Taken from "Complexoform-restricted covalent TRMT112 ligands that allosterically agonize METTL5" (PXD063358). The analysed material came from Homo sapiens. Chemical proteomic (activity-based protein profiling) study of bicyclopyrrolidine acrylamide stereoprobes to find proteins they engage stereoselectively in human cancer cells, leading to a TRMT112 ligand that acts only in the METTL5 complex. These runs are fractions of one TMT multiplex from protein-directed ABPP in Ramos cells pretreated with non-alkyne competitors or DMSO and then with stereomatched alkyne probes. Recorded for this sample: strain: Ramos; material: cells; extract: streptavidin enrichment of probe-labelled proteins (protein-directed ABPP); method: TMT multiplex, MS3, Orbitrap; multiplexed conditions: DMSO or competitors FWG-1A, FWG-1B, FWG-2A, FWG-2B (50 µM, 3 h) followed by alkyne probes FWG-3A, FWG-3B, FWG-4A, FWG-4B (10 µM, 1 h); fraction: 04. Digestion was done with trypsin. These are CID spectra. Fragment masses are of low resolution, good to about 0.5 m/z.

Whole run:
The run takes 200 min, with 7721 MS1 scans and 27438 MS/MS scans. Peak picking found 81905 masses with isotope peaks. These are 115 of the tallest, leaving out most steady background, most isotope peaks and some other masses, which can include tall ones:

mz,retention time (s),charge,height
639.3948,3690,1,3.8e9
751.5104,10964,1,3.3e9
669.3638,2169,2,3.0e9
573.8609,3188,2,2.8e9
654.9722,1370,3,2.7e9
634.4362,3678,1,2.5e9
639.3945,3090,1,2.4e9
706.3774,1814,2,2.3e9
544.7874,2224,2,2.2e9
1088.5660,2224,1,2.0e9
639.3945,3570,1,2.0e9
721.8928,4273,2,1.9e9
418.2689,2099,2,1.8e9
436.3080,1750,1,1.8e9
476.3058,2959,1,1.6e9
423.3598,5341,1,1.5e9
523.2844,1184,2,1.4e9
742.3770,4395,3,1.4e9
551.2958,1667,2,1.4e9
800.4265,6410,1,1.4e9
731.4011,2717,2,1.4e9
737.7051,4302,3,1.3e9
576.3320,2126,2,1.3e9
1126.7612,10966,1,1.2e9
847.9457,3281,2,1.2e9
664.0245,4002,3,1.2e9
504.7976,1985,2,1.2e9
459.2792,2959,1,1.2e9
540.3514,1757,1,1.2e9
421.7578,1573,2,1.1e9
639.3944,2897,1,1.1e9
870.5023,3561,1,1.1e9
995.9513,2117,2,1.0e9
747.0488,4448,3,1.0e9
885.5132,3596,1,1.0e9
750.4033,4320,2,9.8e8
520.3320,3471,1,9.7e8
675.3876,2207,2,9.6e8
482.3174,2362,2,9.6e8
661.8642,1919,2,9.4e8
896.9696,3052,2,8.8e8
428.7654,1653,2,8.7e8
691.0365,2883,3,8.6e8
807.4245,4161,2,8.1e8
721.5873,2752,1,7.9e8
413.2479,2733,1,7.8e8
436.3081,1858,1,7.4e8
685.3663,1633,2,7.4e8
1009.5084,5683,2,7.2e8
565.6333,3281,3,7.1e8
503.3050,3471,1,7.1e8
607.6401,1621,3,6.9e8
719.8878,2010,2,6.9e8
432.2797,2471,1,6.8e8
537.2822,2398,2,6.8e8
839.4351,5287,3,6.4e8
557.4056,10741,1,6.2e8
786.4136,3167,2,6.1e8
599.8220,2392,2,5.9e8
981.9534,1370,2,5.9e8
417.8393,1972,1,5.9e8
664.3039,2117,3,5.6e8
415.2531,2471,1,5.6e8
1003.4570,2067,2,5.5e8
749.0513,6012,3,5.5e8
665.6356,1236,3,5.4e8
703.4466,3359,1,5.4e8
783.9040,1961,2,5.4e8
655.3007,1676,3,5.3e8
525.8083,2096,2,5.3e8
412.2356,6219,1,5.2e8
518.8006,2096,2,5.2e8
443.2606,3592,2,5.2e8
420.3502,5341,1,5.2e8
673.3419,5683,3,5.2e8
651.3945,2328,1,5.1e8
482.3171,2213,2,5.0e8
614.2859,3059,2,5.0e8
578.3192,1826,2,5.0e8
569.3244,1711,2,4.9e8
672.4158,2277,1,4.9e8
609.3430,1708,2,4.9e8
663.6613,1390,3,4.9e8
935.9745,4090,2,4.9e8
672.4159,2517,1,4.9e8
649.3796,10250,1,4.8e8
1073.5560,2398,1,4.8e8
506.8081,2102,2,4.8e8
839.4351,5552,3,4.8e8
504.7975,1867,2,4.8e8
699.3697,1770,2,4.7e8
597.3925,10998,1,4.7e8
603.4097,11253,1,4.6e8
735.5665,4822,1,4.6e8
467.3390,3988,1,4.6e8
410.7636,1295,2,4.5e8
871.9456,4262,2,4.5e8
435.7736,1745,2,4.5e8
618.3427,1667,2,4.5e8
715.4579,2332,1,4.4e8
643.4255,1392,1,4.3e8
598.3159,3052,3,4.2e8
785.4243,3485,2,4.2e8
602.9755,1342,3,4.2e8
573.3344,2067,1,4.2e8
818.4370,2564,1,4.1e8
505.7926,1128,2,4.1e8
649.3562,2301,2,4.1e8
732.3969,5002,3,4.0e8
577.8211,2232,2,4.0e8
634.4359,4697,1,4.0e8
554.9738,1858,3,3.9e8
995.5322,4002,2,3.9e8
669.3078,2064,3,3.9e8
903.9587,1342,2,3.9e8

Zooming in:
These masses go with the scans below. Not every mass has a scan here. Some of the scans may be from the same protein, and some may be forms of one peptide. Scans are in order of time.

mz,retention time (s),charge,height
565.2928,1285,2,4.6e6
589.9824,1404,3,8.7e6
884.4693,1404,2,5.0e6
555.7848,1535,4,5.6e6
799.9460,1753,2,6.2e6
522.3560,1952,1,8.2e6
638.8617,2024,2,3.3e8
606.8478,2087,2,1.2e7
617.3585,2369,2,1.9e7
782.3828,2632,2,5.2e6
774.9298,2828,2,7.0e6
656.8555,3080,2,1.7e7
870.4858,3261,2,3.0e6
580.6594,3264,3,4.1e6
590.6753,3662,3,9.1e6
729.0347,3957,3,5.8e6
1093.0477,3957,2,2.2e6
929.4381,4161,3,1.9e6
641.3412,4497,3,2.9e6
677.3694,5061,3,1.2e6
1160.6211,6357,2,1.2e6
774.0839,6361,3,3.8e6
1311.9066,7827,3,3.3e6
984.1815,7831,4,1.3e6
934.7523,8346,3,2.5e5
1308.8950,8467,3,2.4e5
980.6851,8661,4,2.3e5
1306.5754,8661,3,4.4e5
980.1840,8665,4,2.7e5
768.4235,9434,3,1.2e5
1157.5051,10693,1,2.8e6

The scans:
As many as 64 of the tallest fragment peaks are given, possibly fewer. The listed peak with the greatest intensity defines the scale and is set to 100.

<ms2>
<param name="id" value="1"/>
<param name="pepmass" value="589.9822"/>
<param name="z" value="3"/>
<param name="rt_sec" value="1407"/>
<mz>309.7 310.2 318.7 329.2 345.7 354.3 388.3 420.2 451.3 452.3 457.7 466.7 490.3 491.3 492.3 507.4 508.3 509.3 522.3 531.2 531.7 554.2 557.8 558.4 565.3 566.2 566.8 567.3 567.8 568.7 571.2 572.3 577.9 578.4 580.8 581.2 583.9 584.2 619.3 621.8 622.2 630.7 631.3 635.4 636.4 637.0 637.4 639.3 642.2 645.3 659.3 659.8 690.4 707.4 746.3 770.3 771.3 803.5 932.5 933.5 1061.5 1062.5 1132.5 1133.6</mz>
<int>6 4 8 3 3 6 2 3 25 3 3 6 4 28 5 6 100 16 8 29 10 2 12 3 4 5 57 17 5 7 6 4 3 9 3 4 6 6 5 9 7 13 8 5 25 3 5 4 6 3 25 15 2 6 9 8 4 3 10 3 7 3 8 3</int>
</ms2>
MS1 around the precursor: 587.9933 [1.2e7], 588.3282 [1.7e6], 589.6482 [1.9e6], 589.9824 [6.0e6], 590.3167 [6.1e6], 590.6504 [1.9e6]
Fragment annotation:
y3++ 318.7
y4++ 354.3
b1 420.2
y1 451.3
y1 iso1 452.3
b7++ 466.7
y2-H2O 490.3
b2 491.3
b2 iso1 492.3
y2 508.3
y2 iso1 509.3
b8++ 531.2
b9-H2O++ 557.8
b9++ 566.8
b10-H2O++ 621.8
y3 636.4
y10++ 639.3
b4 645.3
b11++ 659.3
y4-NH3 690.4
y4 707.4
b5 746.3
b6 803.5
b7 932.5
b7 iso1 933.5
b8 1061.5
b8 iso1 1062.5
b9 1132.5
b9 iso1 1133.6
Interpretation: [TMTpro]-DAPGTGEEAQGK[TMTpro]
Estimated confidence: confident, 99%

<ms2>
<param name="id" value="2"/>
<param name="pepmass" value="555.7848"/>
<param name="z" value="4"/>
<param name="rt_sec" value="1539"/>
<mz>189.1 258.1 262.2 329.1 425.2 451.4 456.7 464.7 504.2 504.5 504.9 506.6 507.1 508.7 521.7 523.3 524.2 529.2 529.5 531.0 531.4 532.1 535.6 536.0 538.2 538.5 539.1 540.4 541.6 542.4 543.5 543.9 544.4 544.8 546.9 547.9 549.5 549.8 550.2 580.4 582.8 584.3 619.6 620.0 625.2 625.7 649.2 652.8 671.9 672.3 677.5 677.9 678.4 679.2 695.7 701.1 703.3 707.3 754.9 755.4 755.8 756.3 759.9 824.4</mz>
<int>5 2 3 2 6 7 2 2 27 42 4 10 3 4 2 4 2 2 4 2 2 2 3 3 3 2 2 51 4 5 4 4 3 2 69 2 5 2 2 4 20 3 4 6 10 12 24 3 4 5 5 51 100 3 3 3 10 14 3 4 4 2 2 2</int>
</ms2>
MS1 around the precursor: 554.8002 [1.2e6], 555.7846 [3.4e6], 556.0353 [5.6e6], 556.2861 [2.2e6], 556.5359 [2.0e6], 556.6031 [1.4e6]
Fragment annotation:
b2 189.1
y1 451.4
y11+++ 506.6
y2 580.4
y13+++ 582.8
y14+++ 625.7
y15+++ 649.2
y16+++ 678.4
b7 703.3
y17+++ 707.3
Interpretation: TSSAQVEGGVHSLHSYEK[TMTpro]
Estimated confidence: confident, 99%

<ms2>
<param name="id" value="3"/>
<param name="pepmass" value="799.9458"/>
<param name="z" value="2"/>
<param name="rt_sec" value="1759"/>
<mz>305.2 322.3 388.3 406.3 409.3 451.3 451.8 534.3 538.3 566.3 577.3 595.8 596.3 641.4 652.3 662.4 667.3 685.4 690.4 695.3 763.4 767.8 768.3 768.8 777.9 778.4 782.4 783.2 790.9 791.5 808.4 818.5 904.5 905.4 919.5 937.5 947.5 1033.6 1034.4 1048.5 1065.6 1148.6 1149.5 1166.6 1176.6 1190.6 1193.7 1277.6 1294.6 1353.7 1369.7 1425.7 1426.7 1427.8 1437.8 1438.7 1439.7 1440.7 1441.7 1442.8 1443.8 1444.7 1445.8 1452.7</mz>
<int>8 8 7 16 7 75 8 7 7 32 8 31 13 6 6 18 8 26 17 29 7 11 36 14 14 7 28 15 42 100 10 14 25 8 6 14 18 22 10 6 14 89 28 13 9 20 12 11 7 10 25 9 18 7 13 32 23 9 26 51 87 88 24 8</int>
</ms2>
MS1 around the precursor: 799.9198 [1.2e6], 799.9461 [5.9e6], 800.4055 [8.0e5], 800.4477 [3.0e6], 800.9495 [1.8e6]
Fragment annotation:
b1 406.3
y1 451.3
b2 534.3
y2 566.3
b3 662.4
y3 695.3
a4 763.4
prec-H2O++ 790.9
y4 808.4
b5 904.5
b5 iso1 905.4
y5-H2O 919.5
y5 937.5
b6 1033.6
b6 iso1 1034.4
y6-NH3 1048.5
y6 1065.6
b7 1148.6
b7 iso1 1149.5
y7-NH3 1176.6
y7 1193.7
Interpretation: [TMTpro]-TQQEIEDK[TMTpro]
Estimated confidence: confident, 99%

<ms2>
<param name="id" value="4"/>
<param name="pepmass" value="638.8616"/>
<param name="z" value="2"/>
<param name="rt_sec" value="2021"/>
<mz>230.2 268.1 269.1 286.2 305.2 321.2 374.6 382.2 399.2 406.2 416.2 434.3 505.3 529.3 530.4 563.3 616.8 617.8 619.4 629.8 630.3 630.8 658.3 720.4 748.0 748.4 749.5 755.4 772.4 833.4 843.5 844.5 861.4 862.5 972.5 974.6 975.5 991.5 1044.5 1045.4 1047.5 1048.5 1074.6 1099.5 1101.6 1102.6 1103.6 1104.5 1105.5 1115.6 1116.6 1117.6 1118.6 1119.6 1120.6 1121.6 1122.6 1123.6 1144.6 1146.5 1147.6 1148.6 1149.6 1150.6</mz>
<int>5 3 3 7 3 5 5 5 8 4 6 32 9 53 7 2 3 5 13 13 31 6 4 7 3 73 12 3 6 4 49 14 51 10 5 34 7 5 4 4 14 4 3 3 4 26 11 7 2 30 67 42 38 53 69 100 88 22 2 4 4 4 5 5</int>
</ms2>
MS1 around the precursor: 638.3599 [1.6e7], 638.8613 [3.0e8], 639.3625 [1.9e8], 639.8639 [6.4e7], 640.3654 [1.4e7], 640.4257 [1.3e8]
Fragment annotation:
y2-NH3 286.2
y3-NH3 399.2
a1 406.2
y3 416.2
b1 434.3
b2 505.3
y4 529.3
y4 iso1 530.4
b3 619.4
prec-H2O++ 630.3
y5 658.3
a4 720.4
b4 748.4
b4 iso1 749.5
y6-NH3 755.4
y6 772.4
y7 843.5
b5 861.4
b5 iso1 862.5
b6 974.6
b6 iso1 975.5
a7 1074.6
b7 1102.6
b7 iso1 1103.6
Interpretation: [TMTpro]-EANEILQR
Estimated confidence: confident, 99%

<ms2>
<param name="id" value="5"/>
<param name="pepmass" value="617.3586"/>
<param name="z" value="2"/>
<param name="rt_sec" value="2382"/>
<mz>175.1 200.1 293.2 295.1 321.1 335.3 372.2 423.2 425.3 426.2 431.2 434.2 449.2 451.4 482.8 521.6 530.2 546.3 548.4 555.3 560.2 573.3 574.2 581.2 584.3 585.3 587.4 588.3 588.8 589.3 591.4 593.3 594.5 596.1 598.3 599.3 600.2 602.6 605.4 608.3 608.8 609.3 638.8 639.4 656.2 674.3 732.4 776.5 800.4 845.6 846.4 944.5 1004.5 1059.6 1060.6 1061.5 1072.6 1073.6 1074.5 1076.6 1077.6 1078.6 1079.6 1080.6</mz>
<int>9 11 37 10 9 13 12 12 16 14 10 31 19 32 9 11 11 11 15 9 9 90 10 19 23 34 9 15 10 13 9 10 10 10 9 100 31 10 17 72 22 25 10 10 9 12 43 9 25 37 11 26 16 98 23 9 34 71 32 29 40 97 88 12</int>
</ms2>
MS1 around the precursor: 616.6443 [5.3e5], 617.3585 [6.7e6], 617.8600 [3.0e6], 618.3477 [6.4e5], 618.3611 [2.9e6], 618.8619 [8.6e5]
Fragment annotation:
y1 175.1
y3-NH3 372.2
b1 434.2
a3 591.4
y5-NH3 598.3
prec-H2O++ 608.3
b4 732.4
y7 800.4
b5 845.6
b5 iso1 846.4
b6 944.5
b7 1059.6
b7 iso1 1060.6
Interpretation: [TMTpro]-EANIIVDR
Estimated confidence: fairly confident, 95%

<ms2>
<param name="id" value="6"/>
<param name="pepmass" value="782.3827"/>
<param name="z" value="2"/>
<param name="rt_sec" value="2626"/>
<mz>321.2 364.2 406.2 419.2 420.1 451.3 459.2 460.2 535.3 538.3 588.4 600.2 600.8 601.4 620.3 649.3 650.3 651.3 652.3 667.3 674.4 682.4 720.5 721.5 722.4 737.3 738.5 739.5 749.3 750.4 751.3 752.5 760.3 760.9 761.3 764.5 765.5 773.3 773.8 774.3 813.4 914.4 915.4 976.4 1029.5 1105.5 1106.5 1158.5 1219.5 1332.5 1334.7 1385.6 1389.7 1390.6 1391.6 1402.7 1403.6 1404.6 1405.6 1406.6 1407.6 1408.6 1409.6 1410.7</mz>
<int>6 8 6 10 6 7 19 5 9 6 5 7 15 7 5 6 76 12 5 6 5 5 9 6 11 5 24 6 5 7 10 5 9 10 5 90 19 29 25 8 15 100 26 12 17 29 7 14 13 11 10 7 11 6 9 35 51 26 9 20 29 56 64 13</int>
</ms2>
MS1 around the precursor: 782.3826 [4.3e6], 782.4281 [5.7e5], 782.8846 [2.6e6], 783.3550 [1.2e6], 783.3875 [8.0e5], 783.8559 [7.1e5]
Fragment annotation:
b1 406.2
y4 459.2
y4 iso1 460.2
b2 535.3
y5 588.4
b3 650.3
b3 iso1 651.3
y6 751.3
y6 iso1 752.5
prec-H2O++ 773.3
b4 813.4
y7 914.4
y7 iso1 915.4
b5 976.4
y8 1029.5
b6 1105.5
b6 iso1 1106.5
y9 1158.5
b7 1219.5
b8 1332.5
b9 1389.7
b9 iso1 1390.6
Interpretation: [TMTpro]-TEDYYENLGR
Estimated confidence: confident, 99%

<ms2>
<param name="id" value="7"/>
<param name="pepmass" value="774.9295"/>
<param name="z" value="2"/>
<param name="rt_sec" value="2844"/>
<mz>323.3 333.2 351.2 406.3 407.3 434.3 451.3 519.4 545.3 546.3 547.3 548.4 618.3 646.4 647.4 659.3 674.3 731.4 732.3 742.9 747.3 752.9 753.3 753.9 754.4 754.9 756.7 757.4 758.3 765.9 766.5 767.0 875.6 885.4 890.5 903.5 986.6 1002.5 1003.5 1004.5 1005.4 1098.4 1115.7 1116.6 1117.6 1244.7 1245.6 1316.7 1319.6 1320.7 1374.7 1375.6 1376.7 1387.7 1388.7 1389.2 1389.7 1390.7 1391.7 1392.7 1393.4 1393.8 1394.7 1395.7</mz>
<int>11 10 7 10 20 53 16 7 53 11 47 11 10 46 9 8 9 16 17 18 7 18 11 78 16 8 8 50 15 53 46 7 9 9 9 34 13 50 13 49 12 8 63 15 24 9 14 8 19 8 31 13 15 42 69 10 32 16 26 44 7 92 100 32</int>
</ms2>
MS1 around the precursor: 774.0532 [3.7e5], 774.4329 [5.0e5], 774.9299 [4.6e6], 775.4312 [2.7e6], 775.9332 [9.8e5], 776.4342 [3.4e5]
Fragment annotation:
a1 406.3
b1 434.3
a2 519.4
y4 545.3
y4 iso1 546.3
b2 547.3
b2 iso1 548.4
a3 618.3
b3 646.4
b3 iso1 647.4
y5 674.3
b4-NH3 or y6-H2O 757.4
prec-H2O++ 765.9
b5 875.6
y7-H2O 885.4
y7 903.5
b6-H2O 986.6
y8 1002.5
y8 iso1 1003.5
b6 1004.5
b6 iso1 1005.4
y9 1115.7
y9 iso1 1116.6
b7 1117.6
b8 1245.6
b9 1374.7
b9 iso1 1375.6
Interpretation: [TMTpro]-ELVQTEIQER
Estimated confidence: confident, 99%

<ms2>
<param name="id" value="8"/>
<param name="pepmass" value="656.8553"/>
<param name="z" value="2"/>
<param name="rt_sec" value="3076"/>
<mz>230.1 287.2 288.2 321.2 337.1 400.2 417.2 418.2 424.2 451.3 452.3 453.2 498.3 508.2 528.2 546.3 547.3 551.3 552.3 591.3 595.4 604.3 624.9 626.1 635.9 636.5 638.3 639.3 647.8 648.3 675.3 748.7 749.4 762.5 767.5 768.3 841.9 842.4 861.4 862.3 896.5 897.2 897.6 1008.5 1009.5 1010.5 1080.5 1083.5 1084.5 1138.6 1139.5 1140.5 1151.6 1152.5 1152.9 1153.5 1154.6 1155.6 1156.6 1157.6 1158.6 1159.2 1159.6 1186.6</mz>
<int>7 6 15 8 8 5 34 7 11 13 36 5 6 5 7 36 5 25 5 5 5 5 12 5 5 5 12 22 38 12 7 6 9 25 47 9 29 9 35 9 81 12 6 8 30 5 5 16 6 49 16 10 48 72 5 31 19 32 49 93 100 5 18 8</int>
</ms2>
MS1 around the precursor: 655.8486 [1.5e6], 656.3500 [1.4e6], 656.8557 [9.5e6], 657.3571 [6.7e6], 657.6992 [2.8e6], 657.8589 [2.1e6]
Fragment annotation:
y2-NH3 287.2
y3-NH3 400.2
y3 417.2
y3 iso1 418.2
a1 424.2
b1 452.3
b1 iso1 453.2
y4-H2O 528.2
y4 546.3
y4 iso1 547.3
b2 551.3
b2 iso1 552.3
b3 638.3
prec-H2O++ 647.8
y5 675.3
b4-H2O 749.4
y6 762.5
b4 767.5
y7 861.4
y7 iso1 862.3
b5 896.5
b6 1009.5
b6 iso1 1010.5
b7 1138.6
b7 iso1 1139.5
Interpretation: [TMTpro]-FVSEEIER
Estimated confidence: confident, 99%

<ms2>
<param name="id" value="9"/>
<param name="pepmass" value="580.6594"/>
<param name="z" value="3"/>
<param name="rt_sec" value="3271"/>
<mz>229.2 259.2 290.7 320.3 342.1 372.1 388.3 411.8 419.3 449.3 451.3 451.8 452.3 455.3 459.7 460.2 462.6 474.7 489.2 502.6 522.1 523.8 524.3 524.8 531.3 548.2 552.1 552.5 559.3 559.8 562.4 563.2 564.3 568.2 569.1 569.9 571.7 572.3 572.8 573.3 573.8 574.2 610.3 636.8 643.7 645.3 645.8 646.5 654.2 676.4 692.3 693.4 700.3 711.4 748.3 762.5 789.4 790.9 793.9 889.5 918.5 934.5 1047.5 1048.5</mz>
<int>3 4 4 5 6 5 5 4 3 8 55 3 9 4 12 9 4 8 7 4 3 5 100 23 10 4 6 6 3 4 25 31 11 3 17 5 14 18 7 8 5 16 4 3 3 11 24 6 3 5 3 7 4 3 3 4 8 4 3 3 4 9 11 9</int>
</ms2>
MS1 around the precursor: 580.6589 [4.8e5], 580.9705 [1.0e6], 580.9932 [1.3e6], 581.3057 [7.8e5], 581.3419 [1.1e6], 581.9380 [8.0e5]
Fragment annotation:
y4++ 411.8
b1 419.3
y1 451.3
b5++ 459.7
b6++ 524.3
b2-NH3 531.3
b2 548.2
y2-H2O 562.4
y2-NH3 563.2
y2-NH3 iso1 564.3
b7-H2O++ 571.7
b8++ 645.8
y3 693.4
b4 789.4
b5 918.5
y5-NH3 934.5
b6 1047.5
b6 iso1 1048.5
Interpretation: [TMTpro]-NEQLEEIEK[TMTpro]
Estimated confidence: confident, 99%

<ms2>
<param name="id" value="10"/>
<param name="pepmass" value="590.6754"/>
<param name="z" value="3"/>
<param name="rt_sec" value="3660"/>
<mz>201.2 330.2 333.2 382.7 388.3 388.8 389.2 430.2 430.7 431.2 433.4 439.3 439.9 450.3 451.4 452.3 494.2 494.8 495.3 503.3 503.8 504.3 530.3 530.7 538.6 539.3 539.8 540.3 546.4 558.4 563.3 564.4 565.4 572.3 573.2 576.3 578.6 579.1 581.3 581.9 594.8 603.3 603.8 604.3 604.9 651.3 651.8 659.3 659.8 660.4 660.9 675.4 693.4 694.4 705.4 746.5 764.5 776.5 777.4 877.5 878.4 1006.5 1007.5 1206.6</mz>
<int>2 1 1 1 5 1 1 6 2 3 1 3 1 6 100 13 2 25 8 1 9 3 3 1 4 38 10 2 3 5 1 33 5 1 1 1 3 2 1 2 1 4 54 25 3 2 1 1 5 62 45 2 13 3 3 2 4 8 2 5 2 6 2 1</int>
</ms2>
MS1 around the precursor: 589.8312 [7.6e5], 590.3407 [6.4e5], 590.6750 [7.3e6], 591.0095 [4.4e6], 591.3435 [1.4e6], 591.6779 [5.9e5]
Fragment annotation:
b6-H2O++ 430.2
b6++ 439.3
y1 451.4
y1 iso1 452.3
b7-H2O++ 494.8
b7++ 503.8
b8-H2O++ 530.3
b8++ 539.3
y2-H2O 546.4
y2 564.4
y2 iso1 565.4
b9++ 603.8
b10++ 660.4
y3 693.4
y3 iso1 694.4
b4 705.4
y4 764.5
b5 776.5
b5 iso1 777.4
b6 877.5
b6 iso1 878.4
b7 1006.5
b7 iso1 1007.5
Interpretation: [TMTpro]-VETAATEAELK[TMTpro]
Estimated confidence: confident, 99%

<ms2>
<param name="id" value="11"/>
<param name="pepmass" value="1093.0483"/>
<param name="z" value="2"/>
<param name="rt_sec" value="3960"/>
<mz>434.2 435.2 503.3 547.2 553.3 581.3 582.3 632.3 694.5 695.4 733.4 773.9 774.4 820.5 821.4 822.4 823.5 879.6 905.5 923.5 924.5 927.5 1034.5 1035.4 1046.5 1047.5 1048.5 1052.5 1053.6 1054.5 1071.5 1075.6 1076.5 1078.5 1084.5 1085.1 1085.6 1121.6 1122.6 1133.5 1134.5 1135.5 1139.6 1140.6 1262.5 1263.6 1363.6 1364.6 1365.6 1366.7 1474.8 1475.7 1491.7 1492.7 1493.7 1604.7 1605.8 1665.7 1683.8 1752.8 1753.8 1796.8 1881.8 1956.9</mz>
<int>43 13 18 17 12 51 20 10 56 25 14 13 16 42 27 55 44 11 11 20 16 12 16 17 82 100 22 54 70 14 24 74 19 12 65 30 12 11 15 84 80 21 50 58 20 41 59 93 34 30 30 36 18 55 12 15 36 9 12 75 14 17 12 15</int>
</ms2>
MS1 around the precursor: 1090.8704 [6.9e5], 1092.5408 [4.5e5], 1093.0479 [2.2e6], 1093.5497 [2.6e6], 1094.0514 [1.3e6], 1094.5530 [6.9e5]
Fragment annotation:
b1 434.2
b1 iso1 435.2
y4 503.3
a2 553.3
b2 581.3
b2 iso1 582.3
y5 632.3
b3 694.5
b3 iso1 695.4
y6 733.4
y7 820.5
y7 iso1 821.4
b4 822.4
b5-H2O 905.5
b5 923.5
b6-H2O 1034.5
b6-NH3 1035.4
y9 1046.5
b6 1052.5
prec-H2O++ 1084.5
b7-H2O 1121.6
b7-NH3 1122.6
y10 1133.5
b7 1139.6
y11 1262.5
y12 1363.6
y13 1491.7
y14 1604.7
b12-NH3 1665.7
Interpretation: [TMTpro]-EFLQTESPESTELQSR
Estimated confidence: confident, 99%

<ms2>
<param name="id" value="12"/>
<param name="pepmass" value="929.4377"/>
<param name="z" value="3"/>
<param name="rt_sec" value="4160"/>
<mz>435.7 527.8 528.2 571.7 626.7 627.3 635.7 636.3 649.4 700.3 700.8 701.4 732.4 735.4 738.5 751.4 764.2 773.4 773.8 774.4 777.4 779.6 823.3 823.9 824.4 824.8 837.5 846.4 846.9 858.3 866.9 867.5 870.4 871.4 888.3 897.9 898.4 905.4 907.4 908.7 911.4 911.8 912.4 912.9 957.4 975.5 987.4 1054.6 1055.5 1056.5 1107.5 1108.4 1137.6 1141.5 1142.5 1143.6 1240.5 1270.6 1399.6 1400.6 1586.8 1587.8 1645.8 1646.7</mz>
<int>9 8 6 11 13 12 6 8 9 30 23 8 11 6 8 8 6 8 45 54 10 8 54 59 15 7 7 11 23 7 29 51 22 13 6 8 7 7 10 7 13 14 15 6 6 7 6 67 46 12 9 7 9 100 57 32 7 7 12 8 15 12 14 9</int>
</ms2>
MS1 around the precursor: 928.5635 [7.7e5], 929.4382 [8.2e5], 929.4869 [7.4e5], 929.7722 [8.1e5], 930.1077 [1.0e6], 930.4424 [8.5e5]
Fragment annotation:
y8++ 435.7
y10++ 527.8
y11++ 571.7
b4 649.4
b10++ 700.3
y7 773.4
b11++ 773.8
b5 777.4
b12++ 823.9
b13++ 866.9
y8 870.4
y8 iso1 871.4
b6 905.4
y9 957.4
y10 1054.6
y10 iso1 1055.5
b8 1107.5
b8 iso1 1108.4
y11 1141.5
y11 iso1 1142.5
y12 1240.5
b9 1270.6
b10 1399.6
b10 iso1 1400.6
b12 1645.8
b12 iso1 1646.7
Interpretation: [TMTpro]-DASAQQDSYEFVSPSPPADVSER
Estimated confidence: confident, 99%

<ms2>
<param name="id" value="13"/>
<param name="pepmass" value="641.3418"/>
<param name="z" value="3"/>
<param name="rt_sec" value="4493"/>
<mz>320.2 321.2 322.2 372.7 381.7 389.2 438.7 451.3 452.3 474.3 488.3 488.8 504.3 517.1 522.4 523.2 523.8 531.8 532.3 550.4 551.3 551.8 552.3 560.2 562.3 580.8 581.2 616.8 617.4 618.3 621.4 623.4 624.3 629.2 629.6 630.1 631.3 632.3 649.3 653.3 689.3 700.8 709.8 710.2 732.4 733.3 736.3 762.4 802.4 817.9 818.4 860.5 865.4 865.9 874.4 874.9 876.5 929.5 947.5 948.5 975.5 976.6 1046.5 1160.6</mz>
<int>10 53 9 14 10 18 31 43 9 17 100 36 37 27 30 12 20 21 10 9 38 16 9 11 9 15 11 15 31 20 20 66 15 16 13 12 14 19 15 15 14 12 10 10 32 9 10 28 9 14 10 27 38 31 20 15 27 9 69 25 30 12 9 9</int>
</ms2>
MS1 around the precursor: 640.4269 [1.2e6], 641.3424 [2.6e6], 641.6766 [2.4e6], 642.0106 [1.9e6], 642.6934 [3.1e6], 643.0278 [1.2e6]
Fragment annotation:
y3 389.2
b5++ 438.7
y8++ 474.3
b6++ 488.3
y4 504.3
y9++ 523.8
b7++ 531.8
b2 562.3
y10++ 580.8
y5 617.4
a3 621.4
b3-H2O 631.3
b3 649.3
b9++ 653.3
b10++ 709.8
y6 732.4
y6 iso1 733.3
b4 762.4
b12++ 817.9
y7 860.5
b13-H2O++ 865.4
b13++ 874.4
b5 876.5
y8 947.5
y8 iso1 948.5
b6 975.5
b6 iso1 976.6
y9 1046.5
y10 1160.6
Interpretation: [TMTpro]-EQSLNVSQDLDTIR
Estimated confidence: confident, 99%

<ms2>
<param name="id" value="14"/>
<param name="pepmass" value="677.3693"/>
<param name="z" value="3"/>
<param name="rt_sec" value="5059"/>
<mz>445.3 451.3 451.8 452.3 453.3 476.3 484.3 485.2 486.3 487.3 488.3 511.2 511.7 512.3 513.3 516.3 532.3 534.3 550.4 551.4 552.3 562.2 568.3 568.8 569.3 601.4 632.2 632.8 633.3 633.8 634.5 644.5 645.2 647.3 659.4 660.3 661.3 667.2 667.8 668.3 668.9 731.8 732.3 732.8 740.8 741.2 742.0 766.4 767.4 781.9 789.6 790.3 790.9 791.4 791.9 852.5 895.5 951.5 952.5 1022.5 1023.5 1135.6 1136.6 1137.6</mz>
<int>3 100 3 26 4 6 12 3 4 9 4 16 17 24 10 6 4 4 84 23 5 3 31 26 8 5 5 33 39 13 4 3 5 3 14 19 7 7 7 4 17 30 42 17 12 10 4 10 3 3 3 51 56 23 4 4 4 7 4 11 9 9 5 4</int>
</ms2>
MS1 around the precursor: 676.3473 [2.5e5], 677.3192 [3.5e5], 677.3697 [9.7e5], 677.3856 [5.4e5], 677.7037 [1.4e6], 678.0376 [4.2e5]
Fragment annotation:
y1 451.3
b6++ 476.3
b7++ 511.7
y2 550.4
y2 iso1 551.4
b8++ 568.3
b9++ 633.3
b11-H2O++ 731.8
b11++ 740.8
y4 766.4
y4 iso1 767.4
b12++ 790.9
b5 852.5
y5 895.5
b6 951.5
b6 iso1 952.5
b7 1022.5
b7 iso1 1023.5
b8 1135.6
b8 iso1 1136.6
Interpretation: [TMTpro]-M[Oxidation]ADDVVAIESEVK[TMTpro]
Estimated confidence: confident, 99%

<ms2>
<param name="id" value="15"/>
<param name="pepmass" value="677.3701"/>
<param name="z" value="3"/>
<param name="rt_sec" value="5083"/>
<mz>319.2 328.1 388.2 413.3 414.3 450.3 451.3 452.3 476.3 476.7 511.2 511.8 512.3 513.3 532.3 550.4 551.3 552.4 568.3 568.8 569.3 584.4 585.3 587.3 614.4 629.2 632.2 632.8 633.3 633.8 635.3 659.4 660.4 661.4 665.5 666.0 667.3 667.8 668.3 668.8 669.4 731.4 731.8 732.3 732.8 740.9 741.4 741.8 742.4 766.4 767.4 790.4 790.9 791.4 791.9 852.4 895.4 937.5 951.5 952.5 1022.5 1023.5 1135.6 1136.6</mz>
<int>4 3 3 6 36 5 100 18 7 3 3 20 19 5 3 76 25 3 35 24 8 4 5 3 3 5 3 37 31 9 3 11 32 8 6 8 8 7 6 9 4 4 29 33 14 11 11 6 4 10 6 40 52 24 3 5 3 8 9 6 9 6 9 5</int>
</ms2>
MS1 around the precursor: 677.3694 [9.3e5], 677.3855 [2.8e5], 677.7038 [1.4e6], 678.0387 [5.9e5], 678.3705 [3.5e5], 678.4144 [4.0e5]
Same precursor as scan 14 and at about the same time. Recurring here: scan 14's b8++, b9++, b11++, b12++, y1, y2, y4 and y5.
Fragment annotation:
y1 451.3
b6++ 476.3
b7++ 511.8
y2-H2O 532.3
y2 550.4
y2 iso1 551.3
b8++ 568.3
b9++ 632.8
b10-H2O++ 667.3
b11-H2O++ 731.8
b11++ 740.9
y4 766.4
y4 iso1 767.4
b12++ 790.9
b5 852.4
y5 895.4
b6 951.5
b6 iso1 952.5
b7 1022.5
b7 iso1 1023.5
b8 1135.6
b8 iso1 1136.6
Interpretation: [TMTpro]-M[Oxidation]ADDVVAIESEVK[TMTpro]
Estimated confidence: confident, 99%

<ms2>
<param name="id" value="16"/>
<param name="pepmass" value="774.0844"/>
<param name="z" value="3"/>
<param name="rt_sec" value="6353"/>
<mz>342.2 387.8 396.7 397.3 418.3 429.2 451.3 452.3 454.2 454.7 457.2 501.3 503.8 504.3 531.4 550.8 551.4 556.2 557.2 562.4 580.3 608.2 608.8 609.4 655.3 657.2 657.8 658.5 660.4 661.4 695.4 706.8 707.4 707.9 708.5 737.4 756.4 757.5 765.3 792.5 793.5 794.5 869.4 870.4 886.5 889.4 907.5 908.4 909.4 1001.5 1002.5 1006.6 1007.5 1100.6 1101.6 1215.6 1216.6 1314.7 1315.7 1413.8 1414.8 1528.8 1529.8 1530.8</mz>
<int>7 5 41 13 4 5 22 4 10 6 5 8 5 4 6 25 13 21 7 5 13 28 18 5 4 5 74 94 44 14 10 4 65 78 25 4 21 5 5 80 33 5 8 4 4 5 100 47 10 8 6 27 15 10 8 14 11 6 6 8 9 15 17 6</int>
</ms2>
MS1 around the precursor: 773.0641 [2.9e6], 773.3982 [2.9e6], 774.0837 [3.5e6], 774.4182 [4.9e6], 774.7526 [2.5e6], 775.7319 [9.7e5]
Fragment annotation:
y4++ 396.7
b1 418.3
y1 451.3
y1 iso1 452.3
y5++ 454.2
y6++ 503.8
b2 531.4
b7++ 550.8
y2-H2O 562.4
y2 580.3
b8++ 608.2
b9++ 657.8
b3 or y9++ 660.4
y3 695.4
b10++ 707.9
b4 757.5
y4 792.5
y4 iso1 793.5
b5 886.5
y5-H2O 889.4
y5 907.5
y5 iso1 908.4
b6 1001.5
b6 iso1 1002.5
y6 1006.6
y6 iso1 1007.5
b7 1100.6
b7 iso1 1101.6
b8 1215.6
b8 iso1 1216.6
b9 1314.7
b9 iso1 1315.7
b10 1413.8
b10 iso1 1414.8
b11 1528.8
b11 iso1 1529.8
Interpretation: [TMTpro]-LLEPEDVDVVDPDEK[TMTpro]
Estimated confidence: confident, 99%

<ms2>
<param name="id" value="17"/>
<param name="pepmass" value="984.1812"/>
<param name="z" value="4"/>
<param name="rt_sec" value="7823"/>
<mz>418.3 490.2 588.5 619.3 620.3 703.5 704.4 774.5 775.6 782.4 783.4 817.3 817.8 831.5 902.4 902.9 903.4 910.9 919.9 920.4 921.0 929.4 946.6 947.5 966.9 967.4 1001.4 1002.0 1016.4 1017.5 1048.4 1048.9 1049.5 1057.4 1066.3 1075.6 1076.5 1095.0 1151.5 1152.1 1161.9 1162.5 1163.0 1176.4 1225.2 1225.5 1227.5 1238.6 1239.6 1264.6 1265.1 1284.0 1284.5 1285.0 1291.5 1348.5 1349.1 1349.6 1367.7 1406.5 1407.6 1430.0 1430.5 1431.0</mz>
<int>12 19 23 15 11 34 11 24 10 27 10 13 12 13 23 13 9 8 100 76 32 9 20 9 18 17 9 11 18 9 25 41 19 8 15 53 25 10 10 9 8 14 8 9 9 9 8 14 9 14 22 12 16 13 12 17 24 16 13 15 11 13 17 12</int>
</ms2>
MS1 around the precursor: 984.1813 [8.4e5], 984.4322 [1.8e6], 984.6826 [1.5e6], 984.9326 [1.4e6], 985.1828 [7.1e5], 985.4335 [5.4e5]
Fragment annotation:
b1 418.3
y4 490.2
y5 619.3
b4 703.5
b4 iso1 704.4
b5 774.5
b5 iso1 775.6
y6 782.4
y6 iso1 783.4
b6 831.5
y15++ 902.4
b14++ 919.9
y7 929.4
b7 946.6
b7 iso1 947.5
y16++ 966.9
b15++ 1001.4
y8 1016.4
y8 iso1 1017.5
y17++ 1048.9
b16++ 1066.3
b8 1075.6
b8 iso1 1076.5
y19++ 1162.5
y9 1176.4
b9 1238.6
b9 iso1 1239.6
b20++ 1264.6
y21++ 1284.0
y10 1291.5
y22++ 1348.5
b10 1367.7
y11 1406.5
y11 iso1 1407.6
y23++ 1430.0
Interpretation: [TMTpro]-LGLDAGDEYEDENLYEGLNLDDC[Carbamidomethyl]SM[Oxidation]YEDISR
Estimated confidence: confident, 99%

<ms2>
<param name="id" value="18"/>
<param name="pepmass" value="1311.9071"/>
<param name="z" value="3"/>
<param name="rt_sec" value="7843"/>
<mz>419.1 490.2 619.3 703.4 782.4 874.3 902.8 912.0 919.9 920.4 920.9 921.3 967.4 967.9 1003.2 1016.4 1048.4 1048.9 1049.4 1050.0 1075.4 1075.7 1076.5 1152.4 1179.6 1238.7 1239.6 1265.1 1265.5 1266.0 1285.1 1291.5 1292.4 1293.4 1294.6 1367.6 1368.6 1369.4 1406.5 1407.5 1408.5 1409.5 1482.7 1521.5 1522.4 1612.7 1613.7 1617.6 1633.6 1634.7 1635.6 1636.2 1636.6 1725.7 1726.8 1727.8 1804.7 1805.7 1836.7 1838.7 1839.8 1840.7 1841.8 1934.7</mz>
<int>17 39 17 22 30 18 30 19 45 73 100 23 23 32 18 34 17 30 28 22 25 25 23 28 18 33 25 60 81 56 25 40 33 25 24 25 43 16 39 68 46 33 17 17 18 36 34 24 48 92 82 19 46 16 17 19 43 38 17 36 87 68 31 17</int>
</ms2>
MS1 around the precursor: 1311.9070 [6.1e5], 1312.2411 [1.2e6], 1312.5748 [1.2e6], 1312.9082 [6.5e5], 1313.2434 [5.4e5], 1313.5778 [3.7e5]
Same neutral mass as scan 17, in a different charge state and at about the same time. Recurring here: scan 17's y4, y5, y6, y8, y10, y11, y15++ and y17++.
Fragment annotation:
y4 490.2
y5 619.3
b4 703.4
y6 782.4
y14++ 874.3
y15++ 902.8
y16++ 967.4
y8 1016.4
y17++ 1048.9
b8 1075.4
b9 1238.7
b9 iso1 1239.6
b20++ 1265.1
y10 1291.5
y10 iso1 1292.4
b10 1367.6
y11 1406.5
b11 1482.7
y13 1633.6
b13 1725.7
b13 iso1 1726.8
b29++ 1836.7
b14 1838.7
Interpretation: [TMTpro]-LGLDAGDEYEDENLYEGLNLDDC[Carbamidomethyl]SM[Oxidation]YEDISR
Estimated confidence: confident, 99%

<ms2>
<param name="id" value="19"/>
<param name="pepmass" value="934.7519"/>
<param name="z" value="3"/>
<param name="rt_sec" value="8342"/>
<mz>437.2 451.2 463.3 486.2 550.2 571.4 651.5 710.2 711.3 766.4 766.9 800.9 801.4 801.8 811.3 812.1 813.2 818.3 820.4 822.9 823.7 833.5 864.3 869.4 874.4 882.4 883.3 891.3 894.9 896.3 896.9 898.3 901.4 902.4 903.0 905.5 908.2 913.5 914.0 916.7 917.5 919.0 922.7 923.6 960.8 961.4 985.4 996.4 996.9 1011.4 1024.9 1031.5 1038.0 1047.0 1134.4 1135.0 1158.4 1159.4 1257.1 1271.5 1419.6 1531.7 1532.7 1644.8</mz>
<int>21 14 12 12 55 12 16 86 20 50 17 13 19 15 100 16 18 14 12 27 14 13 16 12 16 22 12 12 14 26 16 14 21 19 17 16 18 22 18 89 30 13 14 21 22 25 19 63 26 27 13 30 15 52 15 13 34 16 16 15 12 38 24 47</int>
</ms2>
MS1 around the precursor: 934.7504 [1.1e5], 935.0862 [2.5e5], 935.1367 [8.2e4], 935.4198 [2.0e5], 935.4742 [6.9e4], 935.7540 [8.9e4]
Fragment annotation:
y3 437.2
y4 550.2
y5 710.2
y5 iso1 711.3
b10++ 766.4
b4 801.4
y6 811.3
y6 iso1 812.1
b11++ 822.9
y7-H2O 864.3
a5 874.4
y7 882.4
y7 iso1 883.3
b12++ 896.3
b13++ 961.4
b14++ 996.4
y8 1011.4
b6 1031.5
b15-H2O++ 1038.0
b15++ 1047.0
y9 1158.4
y9 iso1 1159.4
b18++ 1257.1
y10 1271.5
b10 1531.7
b10 iso1 1532.7
b11 1644.8
Interpretation: [TMTpro]-EYGFTEEEEIIM[Oxidation]EATC[Carbamidomethyl]LM[Oxidation]DR
Estimated confidence: confident, 99%

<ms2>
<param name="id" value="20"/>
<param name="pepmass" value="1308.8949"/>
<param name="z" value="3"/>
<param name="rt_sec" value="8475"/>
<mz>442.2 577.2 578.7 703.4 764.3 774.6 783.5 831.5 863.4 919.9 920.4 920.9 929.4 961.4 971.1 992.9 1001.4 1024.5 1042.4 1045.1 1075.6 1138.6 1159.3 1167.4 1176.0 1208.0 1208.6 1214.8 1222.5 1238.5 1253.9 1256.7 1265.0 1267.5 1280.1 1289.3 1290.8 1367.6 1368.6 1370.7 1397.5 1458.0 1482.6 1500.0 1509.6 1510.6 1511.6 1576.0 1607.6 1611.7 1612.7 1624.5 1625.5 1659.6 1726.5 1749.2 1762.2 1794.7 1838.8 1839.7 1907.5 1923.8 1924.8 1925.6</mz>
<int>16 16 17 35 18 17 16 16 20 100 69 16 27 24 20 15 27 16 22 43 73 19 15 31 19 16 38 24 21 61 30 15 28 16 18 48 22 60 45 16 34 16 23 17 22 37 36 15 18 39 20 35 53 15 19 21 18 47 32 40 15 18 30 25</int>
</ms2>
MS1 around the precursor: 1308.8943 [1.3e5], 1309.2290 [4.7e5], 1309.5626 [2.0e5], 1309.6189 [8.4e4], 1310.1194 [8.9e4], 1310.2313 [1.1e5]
Compared with scan 17, this peptide measures about 9.03 Da lighter. Recurring here: that scan's b6, b8, b9, b10, b14++, b15++, b20++ and y7. Shifted by that mass: that scan's y9 to 1167.4, y11 to 1397.5.
Fragment annotation:
b4 703.4
y6-H2O 764.3
b5 774.6
b6 831.5
b13++ 863.4
b14++ 919.9
y7 929.4
b15++ 1001.4
b8 1075.6
y9 1167.4
b19++ 1208.0
b9 1238.5
b20++ 1265.0
b10 1367.6
b10 iso1 1368.6
b22-H2O++ 1370.7
y11 1397.5
b11 1482.6
y12 1510.6
y12 iso1 1511.6
y26++ 1576.0
y13-NH3 1607.6
b12 or y27++ 1611.7
y13 1624.5
y15 1794.7
b14 1838.8
b14 iso1 1839.7
y16 1923.8
Interpretation: [TMTpro]-LGLDAGDEYEDENLYEGLNLDDC[Trioxidation]SM[Oxidation]YEDISR
Estimated confidence: fairly confident, 85%

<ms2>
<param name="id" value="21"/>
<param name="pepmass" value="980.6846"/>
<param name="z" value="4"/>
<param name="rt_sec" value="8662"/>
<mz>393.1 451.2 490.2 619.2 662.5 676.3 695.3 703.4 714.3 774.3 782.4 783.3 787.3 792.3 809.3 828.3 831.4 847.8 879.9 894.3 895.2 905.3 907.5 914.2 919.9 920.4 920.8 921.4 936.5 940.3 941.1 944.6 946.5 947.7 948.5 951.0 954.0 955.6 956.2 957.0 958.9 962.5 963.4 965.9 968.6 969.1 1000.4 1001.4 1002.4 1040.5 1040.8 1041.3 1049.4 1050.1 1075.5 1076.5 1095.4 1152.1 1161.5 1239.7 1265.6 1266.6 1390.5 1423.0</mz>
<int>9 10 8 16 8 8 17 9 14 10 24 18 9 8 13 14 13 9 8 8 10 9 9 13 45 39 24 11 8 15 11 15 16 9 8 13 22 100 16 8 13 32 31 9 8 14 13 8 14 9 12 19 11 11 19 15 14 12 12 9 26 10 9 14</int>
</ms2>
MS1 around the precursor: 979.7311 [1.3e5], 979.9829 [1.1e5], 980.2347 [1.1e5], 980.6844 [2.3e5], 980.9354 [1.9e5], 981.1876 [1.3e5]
Fragment annotation:
y4 490.2
y5 619.2
b4 703.4
b5 774.3
y6 782.4
y13++ 809.3
b6 831.4
y15++ 894.3
b14++ 919.9
b7 946.5
y16++ 958.9
y8 1000.4
y17++ 1040.8
b8 1075.5
b8 iso1 1076.5
y11 1390.5
Interpretation: [TMTpro]-LGLDAGDEYEDENLYEGLNLDDC[Carbamidomethyl]SMYEDISR selected as M+2
Estimated confidence: fairly confident, 90%

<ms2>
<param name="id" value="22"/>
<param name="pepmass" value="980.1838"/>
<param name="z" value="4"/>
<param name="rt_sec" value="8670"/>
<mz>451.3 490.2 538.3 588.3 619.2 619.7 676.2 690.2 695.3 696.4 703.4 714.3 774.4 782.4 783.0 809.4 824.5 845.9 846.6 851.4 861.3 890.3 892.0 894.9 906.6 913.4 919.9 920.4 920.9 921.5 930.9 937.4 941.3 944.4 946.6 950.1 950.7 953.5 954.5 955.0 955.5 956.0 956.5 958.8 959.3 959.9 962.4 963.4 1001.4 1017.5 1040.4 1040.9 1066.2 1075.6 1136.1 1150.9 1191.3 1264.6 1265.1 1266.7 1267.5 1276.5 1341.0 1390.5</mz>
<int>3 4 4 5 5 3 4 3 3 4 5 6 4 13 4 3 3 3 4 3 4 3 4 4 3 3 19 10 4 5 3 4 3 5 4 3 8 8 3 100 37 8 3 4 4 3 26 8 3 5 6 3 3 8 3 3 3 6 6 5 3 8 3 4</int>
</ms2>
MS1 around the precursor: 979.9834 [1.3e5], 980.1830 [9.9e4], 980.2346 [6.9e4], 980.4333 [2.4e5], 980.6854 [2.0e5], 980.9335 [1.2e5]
Against scan 17, this peptide measures about 15.99 Da lighter. Recurring here: that scan's b4, b5, b8, b14++, y4, y5 and y6. Moved by the same mass: scan 17's y7 to 913.4, y11 to 1390.5.
Fragment annotation:
y4 490.2
b3 588.3
y5 619.2
b4 703.4
b5 774.4
y6 782.4
y7 913.4
b14++ 919.9
y16-NH3++ 950.7
y17++ 1040.4
b8 1075.6
y11 1390.5
Interpretation: [TMTpro]-LGLDAGDEYEDENLYEGLNLDDC[Carbamidomethyl]SMYEDISR
Estimated confidence: fairly confident, 90%

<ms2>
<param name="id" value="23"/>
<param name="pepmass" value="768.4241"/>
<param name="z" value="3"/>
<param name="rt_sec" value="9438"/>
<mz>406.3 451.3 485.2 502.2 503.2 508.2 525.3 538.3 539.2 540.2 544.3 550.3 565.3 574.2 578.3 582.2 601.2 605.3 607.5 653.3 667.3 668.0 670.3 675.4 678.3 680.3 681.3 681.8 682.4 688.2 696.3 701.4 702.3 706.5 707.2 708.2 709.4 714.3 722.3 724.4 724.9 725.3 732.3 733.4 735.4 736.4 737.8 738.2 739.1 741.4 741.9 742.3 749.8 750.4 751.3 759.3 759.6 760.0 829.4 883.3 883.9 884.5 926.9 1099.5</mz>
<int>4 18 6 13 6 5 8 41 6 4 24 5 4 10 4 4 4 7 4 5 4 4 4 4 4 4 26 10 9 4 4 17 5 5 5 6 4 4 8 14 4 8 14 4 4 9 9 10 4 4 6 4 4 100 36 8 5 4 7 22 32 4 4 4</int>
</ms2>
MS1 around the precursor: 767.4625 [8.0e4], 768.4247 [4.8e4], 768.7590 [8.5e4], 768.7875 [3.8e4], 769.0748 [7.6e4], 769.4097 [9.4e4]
Fragment annotation:
y1 451.3
y2 538.3
y2 iso1 539.2
b9++ 681.3
y3 701.4
y3 iso1 702.3
b4-H2O 735.4
b10++ 738.2
y4 829.4
b12++ 883.9
Interpretation: [TMTpro]-SIM[Oxidation]TYVAQFLQYSK[TMTpro]
Estimated confidence: fairly confident, 90%

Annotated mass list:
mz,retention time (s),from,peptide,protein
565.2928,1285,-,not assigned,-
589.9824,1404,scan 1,[TMTpro]-DAPGTGEEAQGK[TMTpro],SYNE2
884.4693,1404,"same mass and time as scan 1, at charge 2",[TMTpro]-DAPGTGEEAQGK[TMTpro],SYNE2
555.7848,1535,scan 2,TSSAQVEGGVHSLHSYEK[TMTpro],IMPDH2
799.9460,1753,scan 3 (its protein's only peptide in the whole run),[TMTpro]-TQQEIEDK[TMTpro],C8orf76 (or a close relative) (rests on one peptide)
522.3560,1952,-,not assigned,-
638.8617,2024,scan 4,[TMTpro]-EANEILQR,IMPDH2 (or a close relative)
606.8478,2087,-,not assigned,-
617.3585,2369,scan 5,[TMTpro]-EANIIVDR,SYNE2
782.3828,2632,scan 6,[TMTpro]-TEDYYENLGR,SYNE2
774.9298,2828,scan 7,[TMTpro]-ELVQTEIQER,SYNE2
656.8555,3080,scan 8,[TMTpro]-FVSEEIER,SYNE2
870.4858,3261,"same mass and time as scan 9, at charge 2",[TMTpro]-NEQLEEIEK[TMTpro],SYNE2
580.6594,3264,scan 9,[TMTpro]-NEQLEEIEK[TMTpro],SYNE2
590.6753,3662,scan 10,[TMTpro]-VETAATEAELK[TMTpro],SYNE2
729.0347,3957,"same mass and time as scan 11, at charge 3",[TMTpro]-EFLQTESPESTELQSR,SYNE2
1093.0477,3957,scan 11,[TMTpro]-EFLQTESPESTELQSR,SYNE2
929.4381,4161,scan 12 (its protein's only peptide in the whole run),[TMTpro]-DASAQQDSYEFVSPSPPADVSER,BARD1 (rests on one peptide)
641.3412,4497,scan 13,[TMTpro]-EQSLNVSQDLDTIR,SYNE2
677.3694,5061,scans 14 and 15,[TMTpro]-M[Oxidation]ADDVVAIESEVK[TMTpro],SYNE2
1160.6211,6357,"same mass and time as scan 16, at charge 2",[TMTpro]-LLEPEDVDVVDPDEK[TMTpro],SYNE2
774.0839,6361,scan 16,[TMTpro]-LLEPEDVDVVDPDEK[TMTpro],SYNE2
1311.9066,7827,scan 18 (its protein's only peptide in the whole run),[TMTpro]-LGLDAGDEYEDENLYEGLNLDDC[Carbamidomethyl]SM[Oxidation]YEDISR,CD79A (rests on one peptide)
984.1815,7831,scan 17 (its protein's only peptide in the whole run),[TMTpro]-LGLDAGDEYEDENLYEGLNLDDC[Carbamidomethyl]SM[Oxidation]YEDISR,CD79A (rests on one peptide)
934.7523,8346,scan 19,[TMTpro]-EYGFTEEEEIIM[Oxidation]EATC[Carbamidomethyl]LM[Oxidation]DR,SYNE2
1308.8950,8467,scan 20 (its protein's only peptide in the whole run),[TMTpro]-LGLDAGDEYEDENLYEGLNLDDC[Trioxidation]SM[Oxidation]YEDISR,CD79A (rests on one peptide)
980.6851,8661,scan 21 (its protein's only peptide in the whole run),[TMTpro]-LGLDAGDEYEDENLYEGLNLDDC[Carbamidomethyl]SMYEDISR selected as M+2,CD79A (rests on one peptide)
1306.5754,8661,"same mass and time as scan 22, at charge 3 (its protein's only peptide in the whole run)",[TMTpro]-LGLDAGDEYEDENLYEGLNLDDC[Carbamidomethyl]SMYEDISR,CD79A (rests on one peptide)
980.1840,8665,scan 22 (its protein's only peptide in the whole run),[TMTpro]-LGLDAGDEYEDENLYEGLNLDDC[Carbamidomethyl]SMYEDISR,CD79A (rests on one peptide)
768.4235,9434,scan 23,[TMTpro]-SIM[Oxidation]TYVAQFLQYSK[TMTpro],SYNE2
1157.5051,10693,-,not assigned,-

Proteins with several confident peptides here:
- Scans 1, 5, 6, 7, 8, 9, 10, 11, 13, 14, 15, 16, 19 and 23: 13 peptides of Nesprin-2 (SYNE2, Q8WXH0). These scans cover residues 258-298, 1619-1626, 1634-1643, 2002-2021, 2452-2460, 2861-2871, 3473-3480, 3576-3585, 3888-3900, 4972-4985 and 6619-6634 of its 6885 residues.
- Scans 2 and 4: 2 peptides of Inosine-5'-monophosphate dehydrogenase 2 (IMPDH2, P12268). These scans cover residues 196-203 and 494-511 of its 514 residues. 1 of the peptides could also come from a close relative.